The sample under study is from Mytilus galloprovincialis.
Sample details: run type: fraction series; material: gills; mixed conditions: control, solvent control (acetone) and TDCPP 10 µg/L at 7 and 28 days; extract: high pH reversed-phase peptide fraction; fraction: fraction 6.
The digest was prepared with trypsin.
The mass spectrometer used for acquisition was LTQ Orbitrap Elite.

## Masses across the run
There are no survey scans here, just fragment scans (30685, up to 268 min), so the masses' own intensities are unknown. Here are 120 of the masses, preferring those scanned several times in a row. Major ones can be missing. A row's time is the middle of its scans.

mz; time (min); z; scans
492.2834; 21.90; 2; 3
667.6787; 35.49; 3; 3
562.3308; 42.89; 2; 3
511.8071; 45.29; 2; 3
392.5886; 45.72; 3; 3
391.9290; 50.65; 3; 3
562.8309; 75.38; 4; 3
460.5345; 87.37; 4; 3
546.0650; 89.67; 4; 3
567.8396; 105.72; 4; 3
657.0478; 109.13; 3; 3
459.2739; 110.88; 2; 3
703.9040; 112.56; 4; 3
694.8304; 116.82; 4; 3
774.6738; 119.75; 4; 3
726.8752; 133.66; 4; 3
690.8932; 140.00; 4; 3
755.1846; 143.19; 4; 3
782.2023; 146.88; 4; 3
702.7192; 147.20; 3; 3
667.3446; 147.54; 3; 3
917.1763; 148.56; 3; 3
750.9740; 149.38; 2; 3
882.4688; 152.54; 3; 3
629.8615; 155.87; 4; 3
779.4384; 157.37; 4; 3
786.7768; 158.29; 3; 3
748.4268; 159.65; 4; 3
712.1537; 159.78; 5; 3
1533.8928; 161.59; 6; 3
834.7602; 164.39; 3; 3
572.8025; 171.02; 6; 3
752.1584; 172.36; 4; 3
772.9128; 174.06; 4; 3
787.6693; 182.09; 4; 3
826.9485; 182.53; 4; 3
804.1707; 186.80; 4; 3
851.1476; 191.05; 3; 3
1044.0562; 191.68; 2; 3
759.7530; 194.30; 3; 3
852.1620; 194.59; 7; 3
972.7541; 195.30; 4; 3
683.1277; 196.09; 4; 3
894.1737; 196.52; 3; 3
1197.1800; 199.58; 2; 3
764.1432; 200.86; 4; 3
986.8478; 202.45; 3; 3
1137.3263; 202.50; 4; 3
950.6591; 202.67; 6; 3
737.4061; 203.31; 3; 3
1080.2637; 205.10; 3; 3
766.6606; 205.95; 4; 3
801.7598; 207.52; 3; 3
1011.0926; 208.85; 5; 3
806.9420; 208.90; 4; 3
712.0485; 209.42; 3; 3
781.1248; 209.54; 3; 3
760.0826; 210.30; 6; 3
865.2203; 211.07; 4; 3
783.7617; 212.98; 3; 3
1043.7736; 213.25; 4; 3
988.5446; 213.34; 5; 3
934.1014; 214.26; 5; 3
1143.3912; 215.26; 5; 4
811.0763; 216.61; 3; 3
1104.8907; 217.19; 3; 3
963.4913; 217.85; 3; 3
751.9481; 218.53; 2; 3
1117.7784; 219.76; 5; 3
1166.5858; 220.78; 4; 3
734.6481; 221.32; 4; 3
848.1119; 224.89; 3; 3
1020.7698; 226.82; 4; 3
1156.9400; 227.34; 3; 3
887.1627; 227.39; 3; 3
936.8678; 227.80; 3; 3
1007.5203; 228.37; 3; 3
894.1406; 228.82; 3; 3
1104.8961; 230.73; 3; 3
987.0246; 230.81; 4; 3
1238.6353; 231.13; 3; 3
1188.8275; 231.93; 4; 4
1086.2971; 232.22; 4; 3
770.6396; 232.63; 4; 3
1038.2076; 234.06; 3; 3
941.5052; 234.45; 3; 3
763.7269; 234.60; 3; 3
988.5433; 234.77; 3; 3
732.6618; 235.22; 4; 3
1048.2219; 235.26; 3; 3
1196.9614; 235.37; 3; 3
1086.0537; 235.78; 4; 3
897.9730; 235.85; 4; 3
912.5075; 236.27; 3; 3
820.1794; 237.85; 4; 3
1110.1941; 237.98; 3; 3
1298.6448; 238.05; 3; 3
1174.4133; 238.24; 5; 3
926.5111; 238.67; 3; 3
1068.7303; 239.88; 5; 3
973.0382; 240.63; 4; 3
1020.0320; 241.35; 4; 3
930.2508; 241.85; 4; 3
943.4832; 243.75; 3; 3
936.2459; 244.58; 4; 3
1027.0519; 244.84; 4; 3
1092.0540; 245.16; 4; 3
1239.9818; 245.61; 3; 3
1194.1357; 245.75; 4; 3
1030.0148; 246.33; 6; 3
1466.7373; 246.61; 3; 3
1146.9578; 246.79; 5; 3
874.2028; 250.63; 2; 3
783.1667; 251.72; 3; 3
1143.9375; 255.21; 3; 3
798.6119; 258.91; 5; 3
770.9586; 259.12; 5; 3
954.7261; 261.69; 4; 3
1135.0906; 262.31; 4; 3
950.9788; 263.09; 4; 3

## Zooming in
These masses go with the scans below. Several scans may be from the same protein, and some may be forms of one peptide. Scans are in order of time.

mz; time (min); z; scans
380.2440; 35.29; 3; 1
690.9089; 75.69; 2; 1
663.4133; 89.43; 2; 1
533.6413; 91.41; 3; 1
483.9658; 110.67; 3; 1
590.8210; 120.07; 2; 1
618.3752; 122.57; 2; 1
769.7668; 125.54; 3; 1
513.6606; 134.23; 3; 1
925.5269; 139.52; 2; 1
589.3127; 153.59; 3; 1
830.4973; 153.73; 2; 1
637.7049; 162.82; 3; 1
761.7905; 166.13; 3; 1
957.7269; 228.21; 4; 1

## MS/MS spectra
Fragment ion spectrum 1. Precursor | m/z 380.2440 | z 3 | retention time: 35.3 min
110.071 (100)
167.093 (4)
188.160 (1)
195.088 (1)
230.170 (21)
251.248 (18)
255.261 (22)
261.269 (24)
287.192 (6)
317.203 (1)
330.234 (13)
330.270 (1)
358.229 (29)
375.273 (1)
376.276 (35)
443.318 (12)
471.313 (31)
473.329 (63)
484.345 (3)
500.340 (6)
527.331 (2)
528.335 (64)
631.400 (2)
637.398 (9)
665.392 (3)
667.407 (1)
Explained peaks: 110.071 is H immonium, 167.093 is internal GH-CO, 195.088 is internal GH, 230.170 is cleaved tag, 287.192 is b1, 330.234 is a2, 358.229 is b2, 376.276 is y1, 443.318 is a3, 471.313 is b3, 473.329 is y2, 500.340 is a4, 528.335 is b4, 637.398 is a5, 665.392 is b5, 667.407 is y4
Potential peptides:
* [TMT6plex]-GALGHPK[TMT6plex] with an M+1 precursor, near certain, 99%

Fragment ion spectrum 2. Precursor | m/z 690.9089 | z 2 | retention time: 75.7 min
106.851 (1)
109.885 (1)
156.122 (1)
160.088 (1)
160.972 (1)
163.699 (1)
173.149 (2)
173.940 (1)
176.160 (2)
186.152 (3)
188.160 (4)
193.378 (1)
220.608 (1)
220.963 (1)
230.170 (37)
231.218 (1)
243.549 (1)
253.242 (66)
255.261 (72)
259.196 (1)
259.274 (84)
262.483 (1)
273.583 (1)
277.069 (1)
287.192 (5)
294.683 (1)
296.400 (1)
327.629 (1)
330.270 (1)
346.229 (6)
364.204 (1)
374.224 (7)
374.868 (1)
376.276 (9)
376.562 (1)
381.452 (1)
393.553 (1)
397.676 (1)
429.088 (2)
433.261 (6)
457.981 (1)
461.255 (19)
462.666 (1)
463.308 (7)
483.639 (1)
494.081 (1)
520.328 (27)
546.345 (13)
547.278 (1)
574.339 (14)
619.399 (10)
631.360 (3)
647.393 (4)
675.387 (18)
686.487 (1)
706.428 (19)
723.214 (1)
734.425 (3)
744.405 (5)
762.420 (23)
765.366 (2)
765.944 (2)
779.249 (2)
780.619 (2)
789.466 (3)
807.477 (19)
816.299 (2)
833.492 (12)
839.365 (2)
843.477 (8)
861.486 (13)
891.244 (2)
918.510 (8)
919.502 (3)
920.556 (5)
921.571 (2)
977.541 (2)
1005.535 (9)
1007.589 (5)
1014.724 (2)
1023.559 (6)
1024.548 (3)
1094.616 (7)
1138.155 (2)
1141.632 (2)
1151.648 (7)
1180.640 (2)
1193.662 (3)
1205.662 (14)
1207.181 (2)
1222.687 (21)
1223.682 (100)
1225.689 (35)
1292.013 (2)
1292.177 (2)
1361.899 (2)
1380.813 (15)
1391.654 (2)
Explained peaks: 230.170 is cleaved tag, 259.196 is a1, 287.192 is b1, 346.229 is a2, 374.224 is b2, 376.276 is y1, 433.261 is a3, 461.255 is b3, 463.308 is y2, 520.328 is y3, 546.345 is a4, 574.339 is b4, 619.399 is y4, 647.393 is a5, 675.387 is b5, 706.428 is y5, 734.425 is a6, 744.405 is b6-H2O, 762.420 is b6, 789.466 is y6-H2O, 807.477 is y6, 833.492 is a7, 843.477 is b7-H2O, 861.486 is b7, 918.510 is b8, 920.556 is y7, 977.541 is a9, 1005.535 is b9, 1007.589 is y8, 1094.616 is y9, 1380.813 is precursor
Potential peptides:
* [TMT6plex]-GSSLTSVGSK[TMT6plex], near certain, 99%

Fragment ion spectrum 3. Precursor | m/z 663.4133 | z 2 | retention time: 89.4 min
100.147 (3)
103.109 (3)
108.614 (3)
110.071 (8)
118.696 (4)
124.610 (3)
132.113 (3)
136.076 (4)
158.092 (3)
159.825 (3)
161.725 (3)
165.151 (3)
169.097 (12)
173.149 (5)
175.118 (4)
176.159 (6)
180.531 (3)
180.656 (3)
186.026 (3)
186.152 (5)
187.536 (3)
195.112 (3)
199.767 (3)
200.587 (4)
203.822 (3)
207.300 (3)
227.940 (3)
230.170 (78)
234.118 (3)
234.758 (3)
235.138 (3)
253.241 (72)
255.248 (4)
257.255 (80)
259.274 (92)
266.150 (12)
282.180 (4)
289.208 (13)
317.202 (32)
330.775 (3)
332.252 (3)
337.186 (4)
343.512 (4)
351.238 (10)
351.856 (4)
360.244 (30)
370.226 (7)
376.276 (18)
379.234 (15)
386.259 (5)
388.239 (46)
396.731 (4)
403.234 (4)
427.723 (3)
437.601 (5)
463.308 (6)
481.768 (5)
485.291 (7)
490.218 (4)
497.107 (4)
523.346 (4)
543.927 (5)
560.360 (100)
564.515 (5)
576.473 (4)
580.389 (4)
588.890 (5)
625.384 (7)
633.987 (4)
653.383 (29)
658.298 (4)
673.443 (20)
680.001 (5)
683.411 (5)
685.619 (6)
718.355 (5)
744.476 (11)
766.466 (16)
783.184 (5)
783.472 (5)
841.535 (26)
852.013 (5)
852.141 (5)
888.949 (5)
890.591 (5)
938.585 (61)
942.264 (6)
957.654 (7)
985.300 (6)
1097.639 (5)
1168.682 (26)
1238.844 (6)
Explained peaks: 230.170 is cleaved tag, 266.150 is internal APP, 282.180 is internal PAL, 289.208 is a1, 317.202 is b1, 337.186 is internal APPA, 360.244 is a2, 370.226 is b2-H2O, 376.276 is y1, 379.234 is internal PPAL, 388.239 is b2, 463.308 is y2, 485.291 is b3, 560.360 is y3, 625.384 is a5, 653.383 is b5, 673.443 is y4, 744.476 is y5, 766.466 is b6, 841.535 is y6, 938.585 is y7
Potential peptides:
* [TMT6plex]-SAPPALPSK[TMT6plex], near certain, 99%

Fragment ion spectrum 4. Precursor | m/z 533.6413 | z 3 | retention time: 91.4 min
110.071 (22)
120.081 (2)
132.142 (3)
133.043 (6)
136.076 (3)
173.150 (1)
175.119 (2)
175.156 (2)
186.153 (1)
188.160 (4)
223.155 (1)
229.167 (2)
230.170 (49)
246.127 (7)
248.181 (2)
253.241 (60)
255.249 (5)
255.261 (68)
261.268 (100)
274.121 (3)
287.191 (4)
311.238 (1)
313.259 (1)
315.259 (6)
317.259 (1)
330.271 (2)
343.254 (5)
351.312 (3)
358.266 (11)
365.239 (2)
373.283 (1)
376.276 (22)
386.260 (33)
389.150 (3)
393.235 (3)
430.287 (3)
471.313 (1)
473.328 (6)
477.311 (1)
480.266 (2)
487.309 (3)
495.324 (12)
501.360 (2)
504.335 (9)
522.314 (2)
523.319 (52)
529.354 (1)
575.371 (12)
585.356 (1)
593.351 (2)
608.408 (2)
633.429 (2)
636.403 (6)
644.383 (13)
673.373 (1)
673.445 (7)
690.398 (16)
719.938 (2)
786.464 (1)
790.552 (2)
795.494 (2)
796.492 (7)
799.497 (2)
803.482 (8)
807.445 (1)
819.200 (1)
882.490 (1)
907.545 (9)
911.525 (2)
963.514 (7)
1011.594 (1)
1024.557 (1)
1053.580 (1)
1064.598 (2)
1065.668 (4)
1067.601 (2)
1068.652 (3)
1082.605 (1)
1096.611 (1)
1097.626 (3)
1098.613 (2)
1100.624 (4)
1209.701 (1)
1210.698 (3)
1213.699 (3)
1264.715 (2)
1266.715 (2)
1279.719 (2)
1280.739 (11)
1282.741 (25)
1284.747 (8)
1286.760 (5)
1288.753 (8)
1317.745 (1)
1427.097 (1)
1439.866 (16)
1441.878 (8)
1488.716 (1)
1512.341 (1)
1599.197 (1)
Explained peaks: 110.071 is H immonium, 133.043 is C(cam) immonium, 230.170 is cleaved tag, 287.191 is b1, 358.266 is a2, 376.276 is y1, 386.260 is b2, 389.150 is internal C[Carbamidomethyl]LD, 487.309 is y2-NH3, 495.324 is a3, 504.335 is y2, 523.319 is b3, 575.371 is y3, 608.408 is a4, 636.403 is b4, 673.373 is y4-NH3, 690.398 is y4, 786.464 is y5-NH3, 803.482 is y5, 963.514 is y6
Potential peptides:
* [TMT6plex]-GVHIC[Carbamidomethyl]LDAQK[TMT6plex], near certain, 99%

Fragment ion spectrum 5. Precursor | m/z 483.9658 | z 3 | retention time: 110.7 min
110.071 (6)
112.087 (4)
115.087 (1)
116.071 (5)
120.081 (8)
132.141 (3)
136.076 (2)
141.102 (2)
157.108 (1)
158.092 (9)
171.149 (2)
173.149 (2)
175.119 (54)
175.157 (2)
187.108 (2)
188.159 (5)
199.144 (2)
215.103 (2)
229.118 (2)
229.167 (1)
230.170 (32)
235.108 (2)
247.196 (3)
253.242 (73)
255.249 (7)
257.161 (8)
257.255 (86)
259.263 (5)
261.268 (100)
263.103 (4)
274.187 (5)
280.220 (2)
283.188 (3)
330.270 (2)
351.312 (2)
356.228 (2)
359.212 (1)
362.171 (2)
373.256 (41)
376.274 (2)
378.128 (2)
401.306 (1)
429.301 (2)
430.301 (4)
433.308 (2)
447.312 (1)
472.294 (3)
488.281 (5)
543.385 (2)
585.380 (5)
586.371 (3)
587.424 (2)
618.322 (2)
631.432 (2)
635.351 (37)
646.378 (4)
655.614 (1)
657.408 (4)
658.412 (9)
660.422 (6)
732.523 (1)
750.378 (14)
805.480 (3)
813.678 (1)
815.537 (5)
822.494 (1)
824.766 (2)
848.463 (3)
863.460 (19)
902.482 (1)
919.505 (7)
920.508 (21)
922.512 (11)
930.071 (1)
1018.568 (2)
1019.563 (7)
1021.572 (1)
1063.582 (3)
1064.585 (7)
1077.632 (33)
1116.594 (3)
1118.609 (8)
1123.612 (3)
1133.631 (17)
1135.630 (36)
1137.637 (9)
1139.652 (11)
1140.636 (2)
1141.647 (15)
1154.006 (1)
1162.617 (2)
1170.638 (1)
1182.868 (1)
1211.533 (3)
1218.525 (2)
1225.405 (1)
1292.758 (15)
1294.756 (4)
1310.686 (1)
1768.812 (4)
Explained peaks: 112.087 is R-NH3 immonium, 120.081 is F immonium, 157.108 is y1-H2O, 158.092 is y1-NH3, 175.119 is y1, 230.170 is cleaved tag, 257.161 is y2-NH3, 274.187 is y2, 356.228 is y3-NH3, 362.171 is internal FDV, 373.256 is y3, 378.128 is internal DFD, 488.281 is y4, 587.424 is b1, 618.322 is y5-NH3, 635.351 is y5, 750.378 is y6, 815.537 is b3, 863.460 is y7, 1077.632 is b5
Potential peptides:
* [TMT6plex]-K[TMT6plex]LDFDVVR, near certain, 99%

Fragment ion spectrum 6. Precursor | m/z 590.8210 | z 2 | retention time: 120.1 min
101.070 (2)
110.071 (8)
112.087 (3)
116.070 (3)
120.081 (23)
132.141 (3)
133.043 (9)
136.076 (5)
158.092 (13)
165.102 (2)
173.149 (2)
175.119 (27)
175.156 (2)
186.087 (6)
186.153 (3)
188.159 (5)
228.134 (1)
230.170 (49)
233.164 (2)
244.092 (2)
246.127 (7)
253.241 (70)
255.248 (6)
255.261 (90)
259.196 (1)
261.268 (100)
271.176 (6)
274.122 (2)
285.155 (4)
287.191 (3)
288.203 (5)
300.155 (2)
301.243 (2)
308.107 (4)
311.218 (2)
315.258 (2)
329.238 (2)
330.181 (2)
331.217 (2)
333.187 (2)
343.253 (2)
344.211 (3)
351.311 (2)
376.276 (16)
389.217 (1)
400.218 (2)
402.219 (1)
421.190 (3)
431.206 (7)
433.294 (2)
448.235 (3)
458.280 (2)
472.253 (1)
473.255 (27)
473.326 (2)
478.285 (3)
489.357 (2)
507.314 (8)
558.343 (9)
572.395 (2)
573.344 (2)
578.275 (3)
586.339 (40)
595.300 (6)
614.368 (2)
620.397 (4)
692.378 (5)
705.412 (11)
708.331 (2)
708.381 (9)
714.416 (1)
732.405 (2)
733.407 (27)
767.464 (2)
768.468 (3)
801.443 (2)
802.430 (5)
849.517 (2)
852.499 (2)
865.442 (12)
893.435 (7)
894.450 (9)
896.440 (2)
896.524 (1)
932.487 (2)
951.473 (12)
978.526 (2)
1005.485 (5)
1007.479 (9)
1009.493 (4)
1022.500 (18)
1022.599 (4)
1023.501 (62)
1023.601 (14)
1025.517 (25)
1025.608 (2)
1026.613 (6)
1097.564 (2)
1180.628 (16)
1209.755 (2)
Explained peaks: 112.087 is R-NH3 immonium, 120.081 is F immonium, 133.043 is C(cam) immonium, 158.092 is y1-NH3, 175.119 is y1, 230.170 is cleaved tag, 259.196 is a1, 271.176 is y2-NH3, 287.191 is b1, 288.203 is y2, 300.155 is internal GEL, 344.211 is b2, 421.190 is internal LFC[Carbamidomethyl], 431.206 is y3-NH3, 448.235 is y3, 473.255 is b3, 558.343 is a4, 578.275 is y4-NH3, 586.339 is b4, 595.300 is y4, 705.412 is a5, 708.381 is y5, 733.407 is b5, 865.442 is a6, 893.435 is b6, 894.450 is y7, 1180.628 is precursor
Potential peptides:
* [TMT6plex]-GGELFC[Carbamidomethyl]LR, near certain, 99%

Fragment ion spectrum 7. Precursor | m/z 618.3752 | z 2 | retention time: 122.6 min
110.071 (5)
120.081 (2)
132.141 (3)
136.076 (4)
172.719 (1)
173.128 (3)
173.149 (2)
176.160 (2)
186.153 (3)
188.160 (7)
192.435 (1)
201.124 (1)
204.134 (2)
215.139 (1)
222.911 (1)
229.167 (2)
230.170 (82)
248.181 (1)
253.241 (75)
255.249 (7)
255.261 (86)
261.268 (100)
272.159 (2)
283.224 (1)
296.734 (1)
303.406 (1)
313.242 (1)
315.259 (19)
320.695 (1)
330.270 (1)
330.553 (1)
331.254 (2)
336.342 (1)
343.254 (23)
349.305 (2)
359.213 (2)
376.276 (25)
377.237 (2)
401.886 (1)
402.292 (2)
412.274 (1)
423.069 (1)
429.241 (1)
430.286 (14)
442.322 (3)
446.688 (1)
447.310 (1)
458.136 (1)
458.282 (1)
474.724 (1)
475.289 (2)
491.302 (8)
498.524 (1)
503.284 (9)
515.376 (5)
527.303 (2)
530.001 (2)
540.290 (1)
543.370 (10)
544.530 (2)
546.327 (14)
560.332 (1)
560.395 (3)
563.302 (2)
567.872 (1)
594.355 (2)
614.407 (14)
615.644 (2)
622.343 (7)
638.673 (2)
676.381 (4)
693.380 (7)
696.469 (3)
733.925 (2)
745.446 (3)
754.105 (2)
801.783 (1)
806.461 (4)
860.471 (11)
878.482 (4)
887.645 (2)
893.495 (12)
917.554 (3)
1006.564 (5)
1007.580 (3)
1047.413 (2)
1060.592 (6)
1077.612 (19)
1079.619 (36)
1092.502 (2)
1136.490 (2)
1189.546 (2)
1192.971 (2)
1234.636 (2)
Explained peaks: 230.170 is cleaved tag, 272.159 is internal SLA, 315.259 is a1, 343.254 is b1, 376.276 is y1, 402.292 is a2, 412.274 is b2-H2O, 430.286 is b2, 491.302 is y2, 515.376 is a3, 543.370 is b3, 614.407 is b4, 622.343 is y3, 693.380 is y4, 745.446 is b5, 806.461 is y5, 860.471 is b6, 893.495 is y6
Potential peptides:
* [TMT6plex]-LSLAMDK[TMT6plex], near certain, 99%

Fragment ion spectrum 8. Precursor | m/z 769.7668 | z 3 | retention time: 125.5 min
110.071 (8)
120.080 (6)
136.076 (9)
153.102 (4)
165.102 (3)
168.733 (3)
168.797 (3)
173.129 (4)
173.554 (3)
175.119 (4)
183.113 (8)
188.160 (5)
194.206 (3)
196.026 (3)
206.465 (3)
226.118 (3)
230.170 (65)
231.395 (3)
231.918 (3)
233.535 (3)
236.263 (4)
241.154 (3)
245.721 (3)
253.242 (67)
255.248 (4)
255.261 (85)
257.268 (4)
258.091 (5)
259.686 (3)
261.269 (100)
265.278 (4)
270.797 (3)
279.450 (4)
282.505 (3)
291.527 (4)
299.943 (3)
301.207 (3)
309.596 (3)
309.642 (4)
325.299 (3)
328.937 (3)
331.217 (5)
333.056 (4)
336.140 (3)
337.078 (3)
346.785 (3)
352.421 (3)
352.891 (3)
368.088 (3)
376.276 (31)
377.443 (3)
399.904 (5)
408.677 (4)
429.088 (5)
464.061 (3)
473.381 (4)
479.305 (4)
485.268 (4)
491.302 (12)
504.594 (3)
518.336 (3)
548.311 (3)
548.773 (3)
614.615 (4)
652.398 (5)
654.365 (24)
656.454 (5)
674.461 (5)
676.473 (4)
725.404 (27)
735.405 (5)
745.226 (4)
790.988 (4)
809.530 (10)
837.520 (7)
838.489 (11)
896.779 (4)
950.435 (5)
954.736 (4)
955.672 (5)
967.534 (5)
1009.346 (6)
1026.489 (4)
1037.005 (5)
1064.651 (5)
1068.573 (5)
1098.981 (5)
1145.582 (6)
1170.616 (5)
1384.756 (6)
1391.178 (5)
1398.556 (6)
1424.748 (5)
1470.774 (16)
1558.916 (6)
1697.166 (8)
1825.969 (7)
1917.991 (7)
Explained peaks: 120.080 is F immonium, 136.076 is Y immonium, 230.170 is cleaved tag, 376.276 is y1, 491.302 is y2, 654.365 is y3, 656.454 is b2-H2O, 674.461 is b2, 725.404 is y4, 735.405 is b9^2, 809.530 is a3, 837.520 is b3, 838.489 is y5, 967.534 is y6, 1068.573 is y7, 1470.774 is y11
Potential peptides:
* [TMT6plex]-SK[TMT6plex]YPGTFTEIAYDK[TMT6plex], near certain, 99%

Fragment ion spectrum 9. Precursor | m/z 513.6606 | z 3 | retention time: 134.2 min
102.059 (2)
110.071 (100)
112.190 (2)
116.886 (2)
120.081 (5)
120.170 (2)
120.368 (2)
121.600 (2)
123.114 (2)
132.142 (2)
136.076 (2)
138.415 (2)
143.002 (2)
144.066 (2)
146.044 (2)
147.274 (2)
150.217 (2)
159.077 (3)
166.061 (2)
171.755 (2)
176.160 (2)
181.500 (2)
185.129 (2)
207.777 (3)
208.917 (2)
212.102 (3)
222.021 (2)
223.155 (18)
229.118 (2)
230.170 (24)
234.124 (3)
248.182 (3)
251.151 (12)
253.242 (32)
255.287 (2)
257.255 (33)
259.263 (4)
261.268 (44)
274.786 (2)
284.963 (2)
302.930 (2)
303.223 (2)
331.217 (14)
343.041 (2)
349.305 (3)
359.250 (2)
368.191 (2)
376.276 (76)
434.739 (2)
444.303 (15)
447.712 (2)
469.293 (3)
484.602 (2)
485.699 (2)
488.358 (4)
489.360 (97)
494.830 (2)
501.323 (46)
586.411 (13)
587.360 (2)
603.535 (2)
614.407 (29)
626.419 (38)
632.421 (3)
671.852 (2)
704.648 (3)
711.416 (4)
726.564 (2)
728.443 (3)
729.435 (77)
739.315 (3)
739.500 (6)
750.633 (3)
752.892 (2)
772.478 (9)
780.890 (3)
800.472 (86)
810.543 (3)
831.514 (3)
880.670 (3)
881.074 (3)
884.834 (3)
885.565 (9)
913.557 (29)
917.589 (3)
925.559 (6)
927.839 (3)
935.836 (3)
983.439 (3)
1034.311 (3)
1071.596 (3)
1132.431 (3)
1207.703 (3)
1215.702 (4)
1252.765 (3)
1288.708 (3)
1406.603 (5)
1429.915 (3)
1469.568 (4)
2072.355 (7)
Explained peaks: 110.071 is H immonium, 185.129 is internal AL, 223.155 is internal LH-CO, 229.118 is internal IN[Deamidated], 230.170 is cleaved tag, 251.151 is internal LH, 303.223 is a1, 331.217 is b1, 359.250 is y1-NH3, 376.276 is y1, 444.303 is b2, 489.360 is y2, 501.323 is b3, 586.411 is a4, 614.407 is b4, 626.419 is y3, 729.435 is b5, 739.500 is y4, 772.478 is a6, 800.472 is b6, 810.543 is y5, 885.565 is a7, 913.557 is b7, 925.559 is y6
Potential peptides:
* [TMT6plex]-TLGIN[Deamidated]ALHIK[TMT6plex], near certain, 99%

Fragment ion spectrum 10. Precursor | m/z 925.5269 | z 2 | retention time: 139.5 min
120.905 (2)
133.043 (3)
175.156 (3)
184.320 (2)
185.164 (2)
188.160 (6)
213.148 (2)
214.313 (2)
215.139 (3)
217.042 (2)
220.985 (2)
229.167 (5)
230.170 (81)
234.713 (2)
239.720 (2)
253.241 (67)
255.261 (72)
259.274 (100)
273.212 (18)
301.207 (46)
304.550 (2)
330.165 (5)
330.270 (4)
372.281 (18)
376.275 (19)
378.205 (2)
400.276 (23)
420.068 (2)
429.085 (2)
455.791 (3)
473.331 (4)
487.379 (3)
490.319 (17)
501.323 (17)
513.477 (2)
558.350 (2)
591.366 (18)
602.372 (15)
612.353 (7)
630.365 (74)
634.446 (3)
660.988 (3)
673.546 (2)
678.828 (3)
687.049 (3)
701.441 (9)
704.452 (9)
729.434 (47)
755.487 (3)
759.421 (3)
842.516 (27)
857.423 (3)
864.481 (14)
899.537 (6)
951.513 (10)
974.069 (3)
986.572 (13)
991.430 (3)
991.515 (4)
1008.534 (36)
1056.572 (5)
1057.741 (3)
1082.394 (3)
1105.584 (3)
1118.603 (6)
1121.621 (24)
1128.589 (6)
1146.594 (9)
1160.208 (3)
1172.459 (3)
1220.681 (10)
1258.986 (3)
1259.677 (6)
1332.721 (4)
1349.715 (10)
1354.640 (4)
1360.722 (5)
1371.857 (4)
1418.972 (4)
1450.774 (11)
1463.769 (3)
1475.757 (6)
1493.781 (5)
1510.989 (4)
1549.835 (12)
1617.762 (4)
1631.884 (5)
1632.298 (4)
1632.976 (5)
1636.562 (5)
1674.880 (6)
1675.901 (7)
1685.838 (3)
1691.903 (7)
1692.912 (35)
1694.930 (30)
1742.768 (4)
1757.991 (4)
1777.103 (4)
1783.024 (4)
Explained peaks: 133.043 is C(cam) immonium, 215.139 is internal LT, 230.170 is cleaved tag, 273.212 is a1, 301.207 is b1, 330.165 is internal VTE, 372.281 is a2, 376.275 is y1, 400.276 is b2, 473.331 is a3, 490.319 is y2, 501.323 is b3, 591.366 is y3, 602.372 is a4, 612.353 is b4-H2O, 630.365 is b4, 701.441 is a5, 704.452 is y4, 729.434 is b5, 842.516 is b6, 864.481 is y5, 899.537 is b7, 951.513 is y6, 986.572 is b8, 991.515 is y7-NH3, 1008.534 is y7, 1118.603 is a9, 1121.621 is y8, 1128.589 is b9-H2O, 1146.594 is b9, 1220.681 is y9, 1259.677 is b10, 1360.722 is b11, 1450.774 is y11, 1549.835 is y12
Potential peptides:
* [TMT6plex]-AVTEVLGSC[Carbamidomethyl]LTNK[TMT6plex], near certain, 99%

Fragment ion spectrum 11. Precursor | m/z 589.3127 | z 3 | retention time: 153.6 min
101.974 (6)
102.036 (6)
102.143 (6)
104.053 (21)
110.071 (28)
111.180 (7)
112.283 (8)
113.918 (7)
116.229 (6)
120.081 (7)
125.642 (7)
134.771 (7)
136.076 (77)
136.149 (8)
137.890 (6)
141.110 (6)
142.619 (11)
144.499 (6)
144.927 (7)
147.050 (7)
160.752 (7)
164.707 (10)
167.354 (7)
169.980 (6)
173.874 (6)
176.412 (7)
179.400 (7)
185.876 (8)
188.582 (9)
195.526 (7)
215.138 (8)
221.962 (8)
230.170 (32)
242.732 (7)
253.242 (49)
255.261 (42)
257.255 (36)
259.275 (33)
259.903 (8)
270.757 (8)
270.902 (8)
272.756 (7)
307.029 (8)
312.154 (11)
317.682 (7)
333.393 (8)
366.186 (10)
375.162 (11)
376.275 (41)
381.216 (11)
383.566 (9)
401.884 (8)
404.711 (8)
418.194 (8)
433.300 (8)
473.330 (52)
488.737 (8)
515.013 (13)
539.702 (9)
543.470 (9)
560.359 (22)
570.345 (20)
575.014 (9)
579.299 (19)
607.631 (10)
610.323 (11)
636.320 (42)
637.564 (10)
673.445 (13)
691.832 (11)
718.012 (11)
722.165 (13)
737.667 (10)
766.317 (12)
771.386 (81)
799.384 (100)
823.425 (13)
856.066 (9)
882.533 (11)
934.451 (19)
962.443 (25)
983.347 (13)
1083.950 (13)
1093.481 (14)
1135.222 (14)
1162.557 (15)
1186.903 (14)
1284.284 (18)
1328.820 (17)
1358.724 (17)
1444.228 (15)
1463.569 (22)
Explained peaks: 104.053 is M immonium, 120.081 is F immonium, 136.076 is Y immonium, 230.170 is cleaved tag, 376.275 is y1, 473.330 is y2, 560.359 is y3, 579.299 is b3, 636.320 is b4, 673.445 is y4, 771.386 is a5, 799.384 is b5, 934.451 is a6, 962.443 is b6, 1093.481 is b7
Potential peptides:
* [TMT6plex]-FSDGYYMLSPK[TMT6plex], near certain, 99%

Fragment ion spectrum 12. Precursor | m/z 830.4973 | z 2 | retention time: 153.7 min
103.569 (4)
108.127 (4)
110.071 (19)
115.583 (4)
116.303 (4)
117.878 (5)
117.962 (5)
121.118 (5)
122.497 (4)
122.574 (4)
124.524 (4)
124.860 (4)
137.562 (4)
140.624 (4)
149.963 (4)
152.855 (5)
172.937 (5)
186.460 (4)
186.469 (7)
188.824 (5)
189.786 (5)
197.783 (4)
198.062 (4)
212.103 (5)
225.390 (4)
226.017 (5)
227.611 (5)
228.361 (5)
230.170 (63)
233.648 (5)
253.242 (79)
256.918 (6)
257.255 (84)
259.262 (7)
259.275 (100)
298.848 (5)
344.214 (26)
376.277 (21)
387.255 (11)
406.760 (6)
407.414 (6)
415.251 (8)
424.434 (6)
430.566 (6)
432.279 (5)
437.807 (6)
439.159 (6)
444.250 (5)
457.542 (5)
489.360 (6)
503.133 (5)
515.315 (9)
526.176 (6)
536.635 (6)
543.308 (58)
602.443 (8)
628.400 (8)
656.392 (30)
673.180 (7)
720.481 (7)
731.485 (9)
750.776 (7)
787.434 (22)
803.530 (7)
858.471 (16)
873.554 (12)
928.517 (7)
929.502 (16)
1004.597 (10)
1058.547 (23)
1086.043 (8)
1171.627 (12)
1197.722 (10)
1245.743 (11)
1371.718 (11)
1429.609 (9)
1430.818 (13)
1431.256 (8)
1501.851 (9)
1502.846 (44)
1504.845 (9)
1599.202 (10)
Explained peaks: 230.170 is cleaved tag, 344.214 is b1, 376.277 is y1, 387.255 is a2, 415.251 is b2, 489.360 is y2, 515.315 is a3, 543.308 is b3, 602.443 is y3, 628.400 is a4, 656.392 is b4, 731.485 is y4, 787.434 is b5, 858.471 is b6, 873.554 is y6, 929.502 is b7, 1004.597 is y7, 1058.547 is b8, 1171.627 is b9, 1245.743 is y9
Potential peptides:
* [TMT6plex]-NAQIMAAELLK[TMT6plex], near certain, 99%

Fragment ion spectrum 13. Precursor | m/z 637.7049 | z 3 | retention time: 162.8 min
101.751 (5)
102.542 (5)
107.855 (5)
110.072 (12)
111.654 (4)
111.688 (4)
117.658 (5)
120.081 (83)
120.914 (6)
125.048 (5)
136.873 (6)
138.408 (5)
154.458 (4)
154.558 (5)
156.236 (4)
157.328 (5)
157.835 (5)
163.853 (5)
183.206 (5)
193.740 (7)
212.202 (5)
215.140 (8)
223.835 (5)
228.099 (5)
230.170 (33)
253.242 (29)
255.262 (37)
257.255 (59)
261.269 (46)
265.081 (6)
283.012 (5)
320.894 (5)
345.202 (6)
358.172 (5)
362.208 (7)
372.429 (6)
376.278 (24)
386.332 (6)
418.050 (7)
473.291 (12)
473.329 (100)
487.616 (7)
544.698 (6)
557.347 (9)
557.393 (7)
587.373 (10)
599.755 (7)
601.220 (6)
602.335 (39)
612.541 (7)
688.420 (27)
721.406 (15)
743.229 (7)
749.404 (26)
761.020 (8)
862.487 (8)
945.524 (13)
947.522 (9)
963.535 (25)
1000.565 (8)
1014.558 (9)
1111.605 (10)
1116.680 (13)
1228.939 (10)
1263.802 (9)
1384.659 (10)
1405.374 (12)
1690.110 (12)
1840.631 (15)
Explained peaks: 120.081 is F immonium, 230.170 is cleaved tag, 362.208 is internal FLT, 376.278 is y1, 473.291 is b2, 473.329 is y2, 587.373 is y3, 602.335 is b3, 688.420 is y4, 721.406 is a4, 749.404 is b4, 862.487 is b5, 945.524 is b6-H2O, 963.535 is b6
Potential peptides:
* DK[TMT6plex]EFLTFLTNPK[TMT6plex], near certain, 99%

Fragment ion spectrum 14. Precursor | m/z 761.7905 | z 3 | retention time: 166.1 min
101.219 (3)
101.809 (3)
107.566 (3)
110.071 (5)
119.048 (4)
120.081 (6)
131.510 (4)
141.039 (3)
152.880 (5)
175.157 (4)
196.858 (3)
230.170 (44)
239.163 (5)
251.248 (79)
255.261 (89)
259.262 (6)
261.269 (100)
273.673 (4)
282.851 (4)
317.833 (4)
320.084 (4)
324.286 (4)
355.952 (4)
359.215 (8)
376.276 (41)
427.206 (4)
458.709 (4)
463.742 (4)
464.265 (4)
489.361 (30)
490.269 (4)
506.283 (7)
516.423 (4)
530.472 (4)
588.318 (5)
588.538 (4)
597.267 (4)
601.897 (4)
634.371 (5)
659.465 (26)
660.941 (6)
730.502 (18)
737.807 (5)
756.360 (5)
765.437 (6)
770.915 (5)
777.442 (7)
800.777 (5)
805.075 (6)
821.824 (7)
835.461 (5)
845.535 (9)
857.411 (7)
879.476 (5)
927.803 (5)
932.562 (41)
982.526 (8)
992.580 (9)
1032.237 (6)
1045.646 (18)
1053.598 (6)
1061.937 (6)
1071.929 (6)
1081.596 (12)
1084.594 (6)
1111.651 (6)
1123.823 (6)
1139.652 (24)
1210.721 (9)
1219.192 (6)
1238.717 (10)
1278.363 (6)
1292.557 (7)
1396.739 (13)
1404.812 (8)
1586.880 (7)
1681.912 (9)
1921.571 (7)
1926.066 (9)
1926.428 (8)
Explained peaks: 120.081 is F immonium, 230.170 is cleaved tag, 359.215 is b1, 376.276 is y1, 489.361 is y2, 506.283 is b2, 659.465 is y4, 730.502 is y5, 777.442 is b9^2, 845.535 is y6, 932.562 is y7, 992.580 is b4, 1045.646 is y8, 1111.651 is a5, 1139.652 is b5, 1210.721 is a6, 1238.717 is b6, 1681.912 is b11
Potential peptides:
* [TMT6plex]-EFK[TMT6plex]EFVISDAGIIK[TMT6plex], near certain, 99%

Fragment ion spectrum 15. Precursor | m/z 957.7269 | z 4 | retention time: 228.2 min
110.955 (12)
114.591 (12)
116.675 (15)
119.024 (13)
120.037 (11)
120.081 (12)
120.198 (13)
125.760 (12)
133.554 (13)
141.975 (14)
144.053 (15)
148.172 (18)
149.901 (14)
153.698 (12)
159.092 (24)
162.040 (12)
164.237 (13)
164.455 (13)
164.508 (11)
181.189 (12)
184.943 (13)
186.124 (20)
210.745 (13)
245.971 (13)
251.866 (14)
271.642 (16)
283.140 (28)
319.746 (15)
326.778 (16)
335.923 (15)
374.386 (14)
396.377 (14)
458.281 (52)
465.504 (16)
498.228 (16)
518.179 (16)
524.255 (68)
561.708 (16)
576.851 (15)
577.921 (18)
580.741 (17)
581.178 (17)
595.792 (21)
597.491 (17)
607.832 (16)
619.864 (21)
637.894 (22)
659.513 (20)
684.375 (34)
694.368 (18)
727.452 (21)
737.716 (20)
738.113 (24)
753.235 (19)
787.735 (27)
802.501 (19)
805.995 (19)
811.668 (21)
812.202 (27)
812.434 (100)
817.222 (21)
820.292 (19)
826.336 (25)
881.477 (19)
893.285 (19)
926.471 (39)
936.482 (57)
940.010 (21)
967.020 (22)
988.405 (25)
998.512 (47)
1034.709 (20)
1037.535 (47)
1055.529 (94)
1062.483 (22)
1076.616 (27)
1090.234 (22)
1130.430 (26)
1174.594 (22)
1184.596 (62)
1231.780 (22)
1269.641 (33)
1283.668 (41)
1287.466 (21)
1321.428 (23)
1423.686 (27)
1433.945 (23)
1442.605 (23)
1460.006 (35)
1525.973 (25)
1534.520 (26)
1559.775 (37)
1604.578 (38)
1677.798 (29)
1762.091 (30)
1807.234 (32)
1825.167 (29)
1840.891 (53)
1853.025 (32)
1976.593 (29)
Explained peaks: 120.081 is F immonium, 159.092 is W immonium, 283.140 is internal PAN, 458.281 is b2, 524.255 is y4, 684.375 is b4, 812.434 is b5, 936.482 is y8, 998.512 is b6, 1037.535 is y9, 1055.529 is b7, 1184.596 is y10, 1283.668 is y11, 1559.775 is y13
Potential peptides:
* [TMT6plex]-LDPEQWGVNVQPYSGSPANFEVFTGLLEPHDR, very likely, 90%

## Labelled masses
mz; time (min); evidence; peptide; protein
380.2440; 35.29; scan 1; [TMT6plex]-GALGHPK[TMT6plex] with an M+1 precursor; NADH dehydrogenase (Ubiquinone) Fe-S protein 6 (A0A8B6BV15)
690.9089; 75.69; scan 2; [TMT6plex]-GSSLTSVGSK[TMT6plex]; NADH dehydrogenase (Ubiquinone) Fe-S protein 6 (A0A8B6BV15)
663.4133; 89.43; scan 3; [TMT6plex]-SAPPALPSK[TMT6plex]; CD2-associated protein (A0A8B6DVJ3)
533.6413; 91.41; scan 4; [TMT6plex]-GVHIC[Carbamidomethyl]LDAQK[TMT6plex]; Serine hydroxymethyltransferase (A0A8B6GKD8)
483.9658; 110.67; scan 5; [TMT6plex]-K[TMT6plex]LDFDVVR; Proteasome subunit beta (A0A8B6G181)
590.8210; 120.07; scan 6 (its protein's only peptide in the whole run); [TMT6plex]-GGELFC[Carbamidomethyl]LR; E3 ubiquitin-protein ligase HERC4 (A0A8B6ERU6) (rests on one peptide)
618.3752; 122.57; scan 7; [TMT6plex]-LSLAMDK[TMT6plex]; Uncharacterized protein (A0A8B6DYA7)
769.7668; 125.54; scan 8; [TMT6plex]-SK[TMT6plex]YPGTFTEIAYDK[TMT6plex]; Uncharacterized protein (A0A8B6DYA7)
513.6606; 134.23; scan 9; [TMT6plex]-TLGIN[Deamidated]ALHIK[TMT6plex]; Small subunit ribosomal protein S14e (A0A8B6EGQ2)
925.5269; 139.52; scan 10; [TMT6plex]-AVTEVLGSC[Carbamidomethyl]LTNK[TMT6plex]; Serine hydroxymethyltransferase (A0A8B6GKD8)
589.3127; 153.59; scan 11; [TMT6plex]-FSDGYYMLSPK[TMT6plex]; Uncharacterized protein (A0A8B6GEI5)
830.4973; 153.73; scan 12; [TMT6plex]-NAQIMAAELLK[TMT6plex]; Serine hydroxymethyltransferase (A0A8B6GKD8)
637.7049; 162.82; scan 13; DK[TMT6plex]EFLTFLTNPK[TMT6plex]; Uncharacterized protein (A0A8B6GEI5)
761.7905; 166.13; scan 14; [TMT6plex]-EFK[TMT6plex]EFVISDAGIIK[TMT6plex]; Serine hydroxymethyltransferase (A0A8B6GKD8)
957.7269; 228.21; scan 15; [TMT6plex]-LDPEQWGVNVQPYSGSPANFEVFTGLLEPHDR; Serine hydroxymethyltransferase (A0A8B6GKD8)

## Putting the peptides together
- Scans 1 and 2: 2 peptides of NADH dehydrogenase (Ubiquinone) Fe-S protein 6 (MGAL_10B018221, A0A8B6BV15). These scans cover residues 22-31 and 93-99 of its 145 residues.
- Scans 4, 10, 12, 14 and 15: 5 peptides of Serine hydroxymethyltransferase (MGAL_10B048734, A0A8B6GKD8). These scans cover residues 64-76, 110-141, 337-347, 431-440 and 447-460 of its 484 residues.
- Scans 7 and 8: 2 peptides of Uncharacterized protein (MGAL_10B088631, A0A8B6DYA7). These scans cover residues 27-40 and 370-376 of its 429 residues.
- Scans 11 and 13: 2 peptides of Uncharacterized protein (MGAL_10B026612, A0A8B6GEI5). These scans cover residues 269-280 and 406-416 of its 449 residues.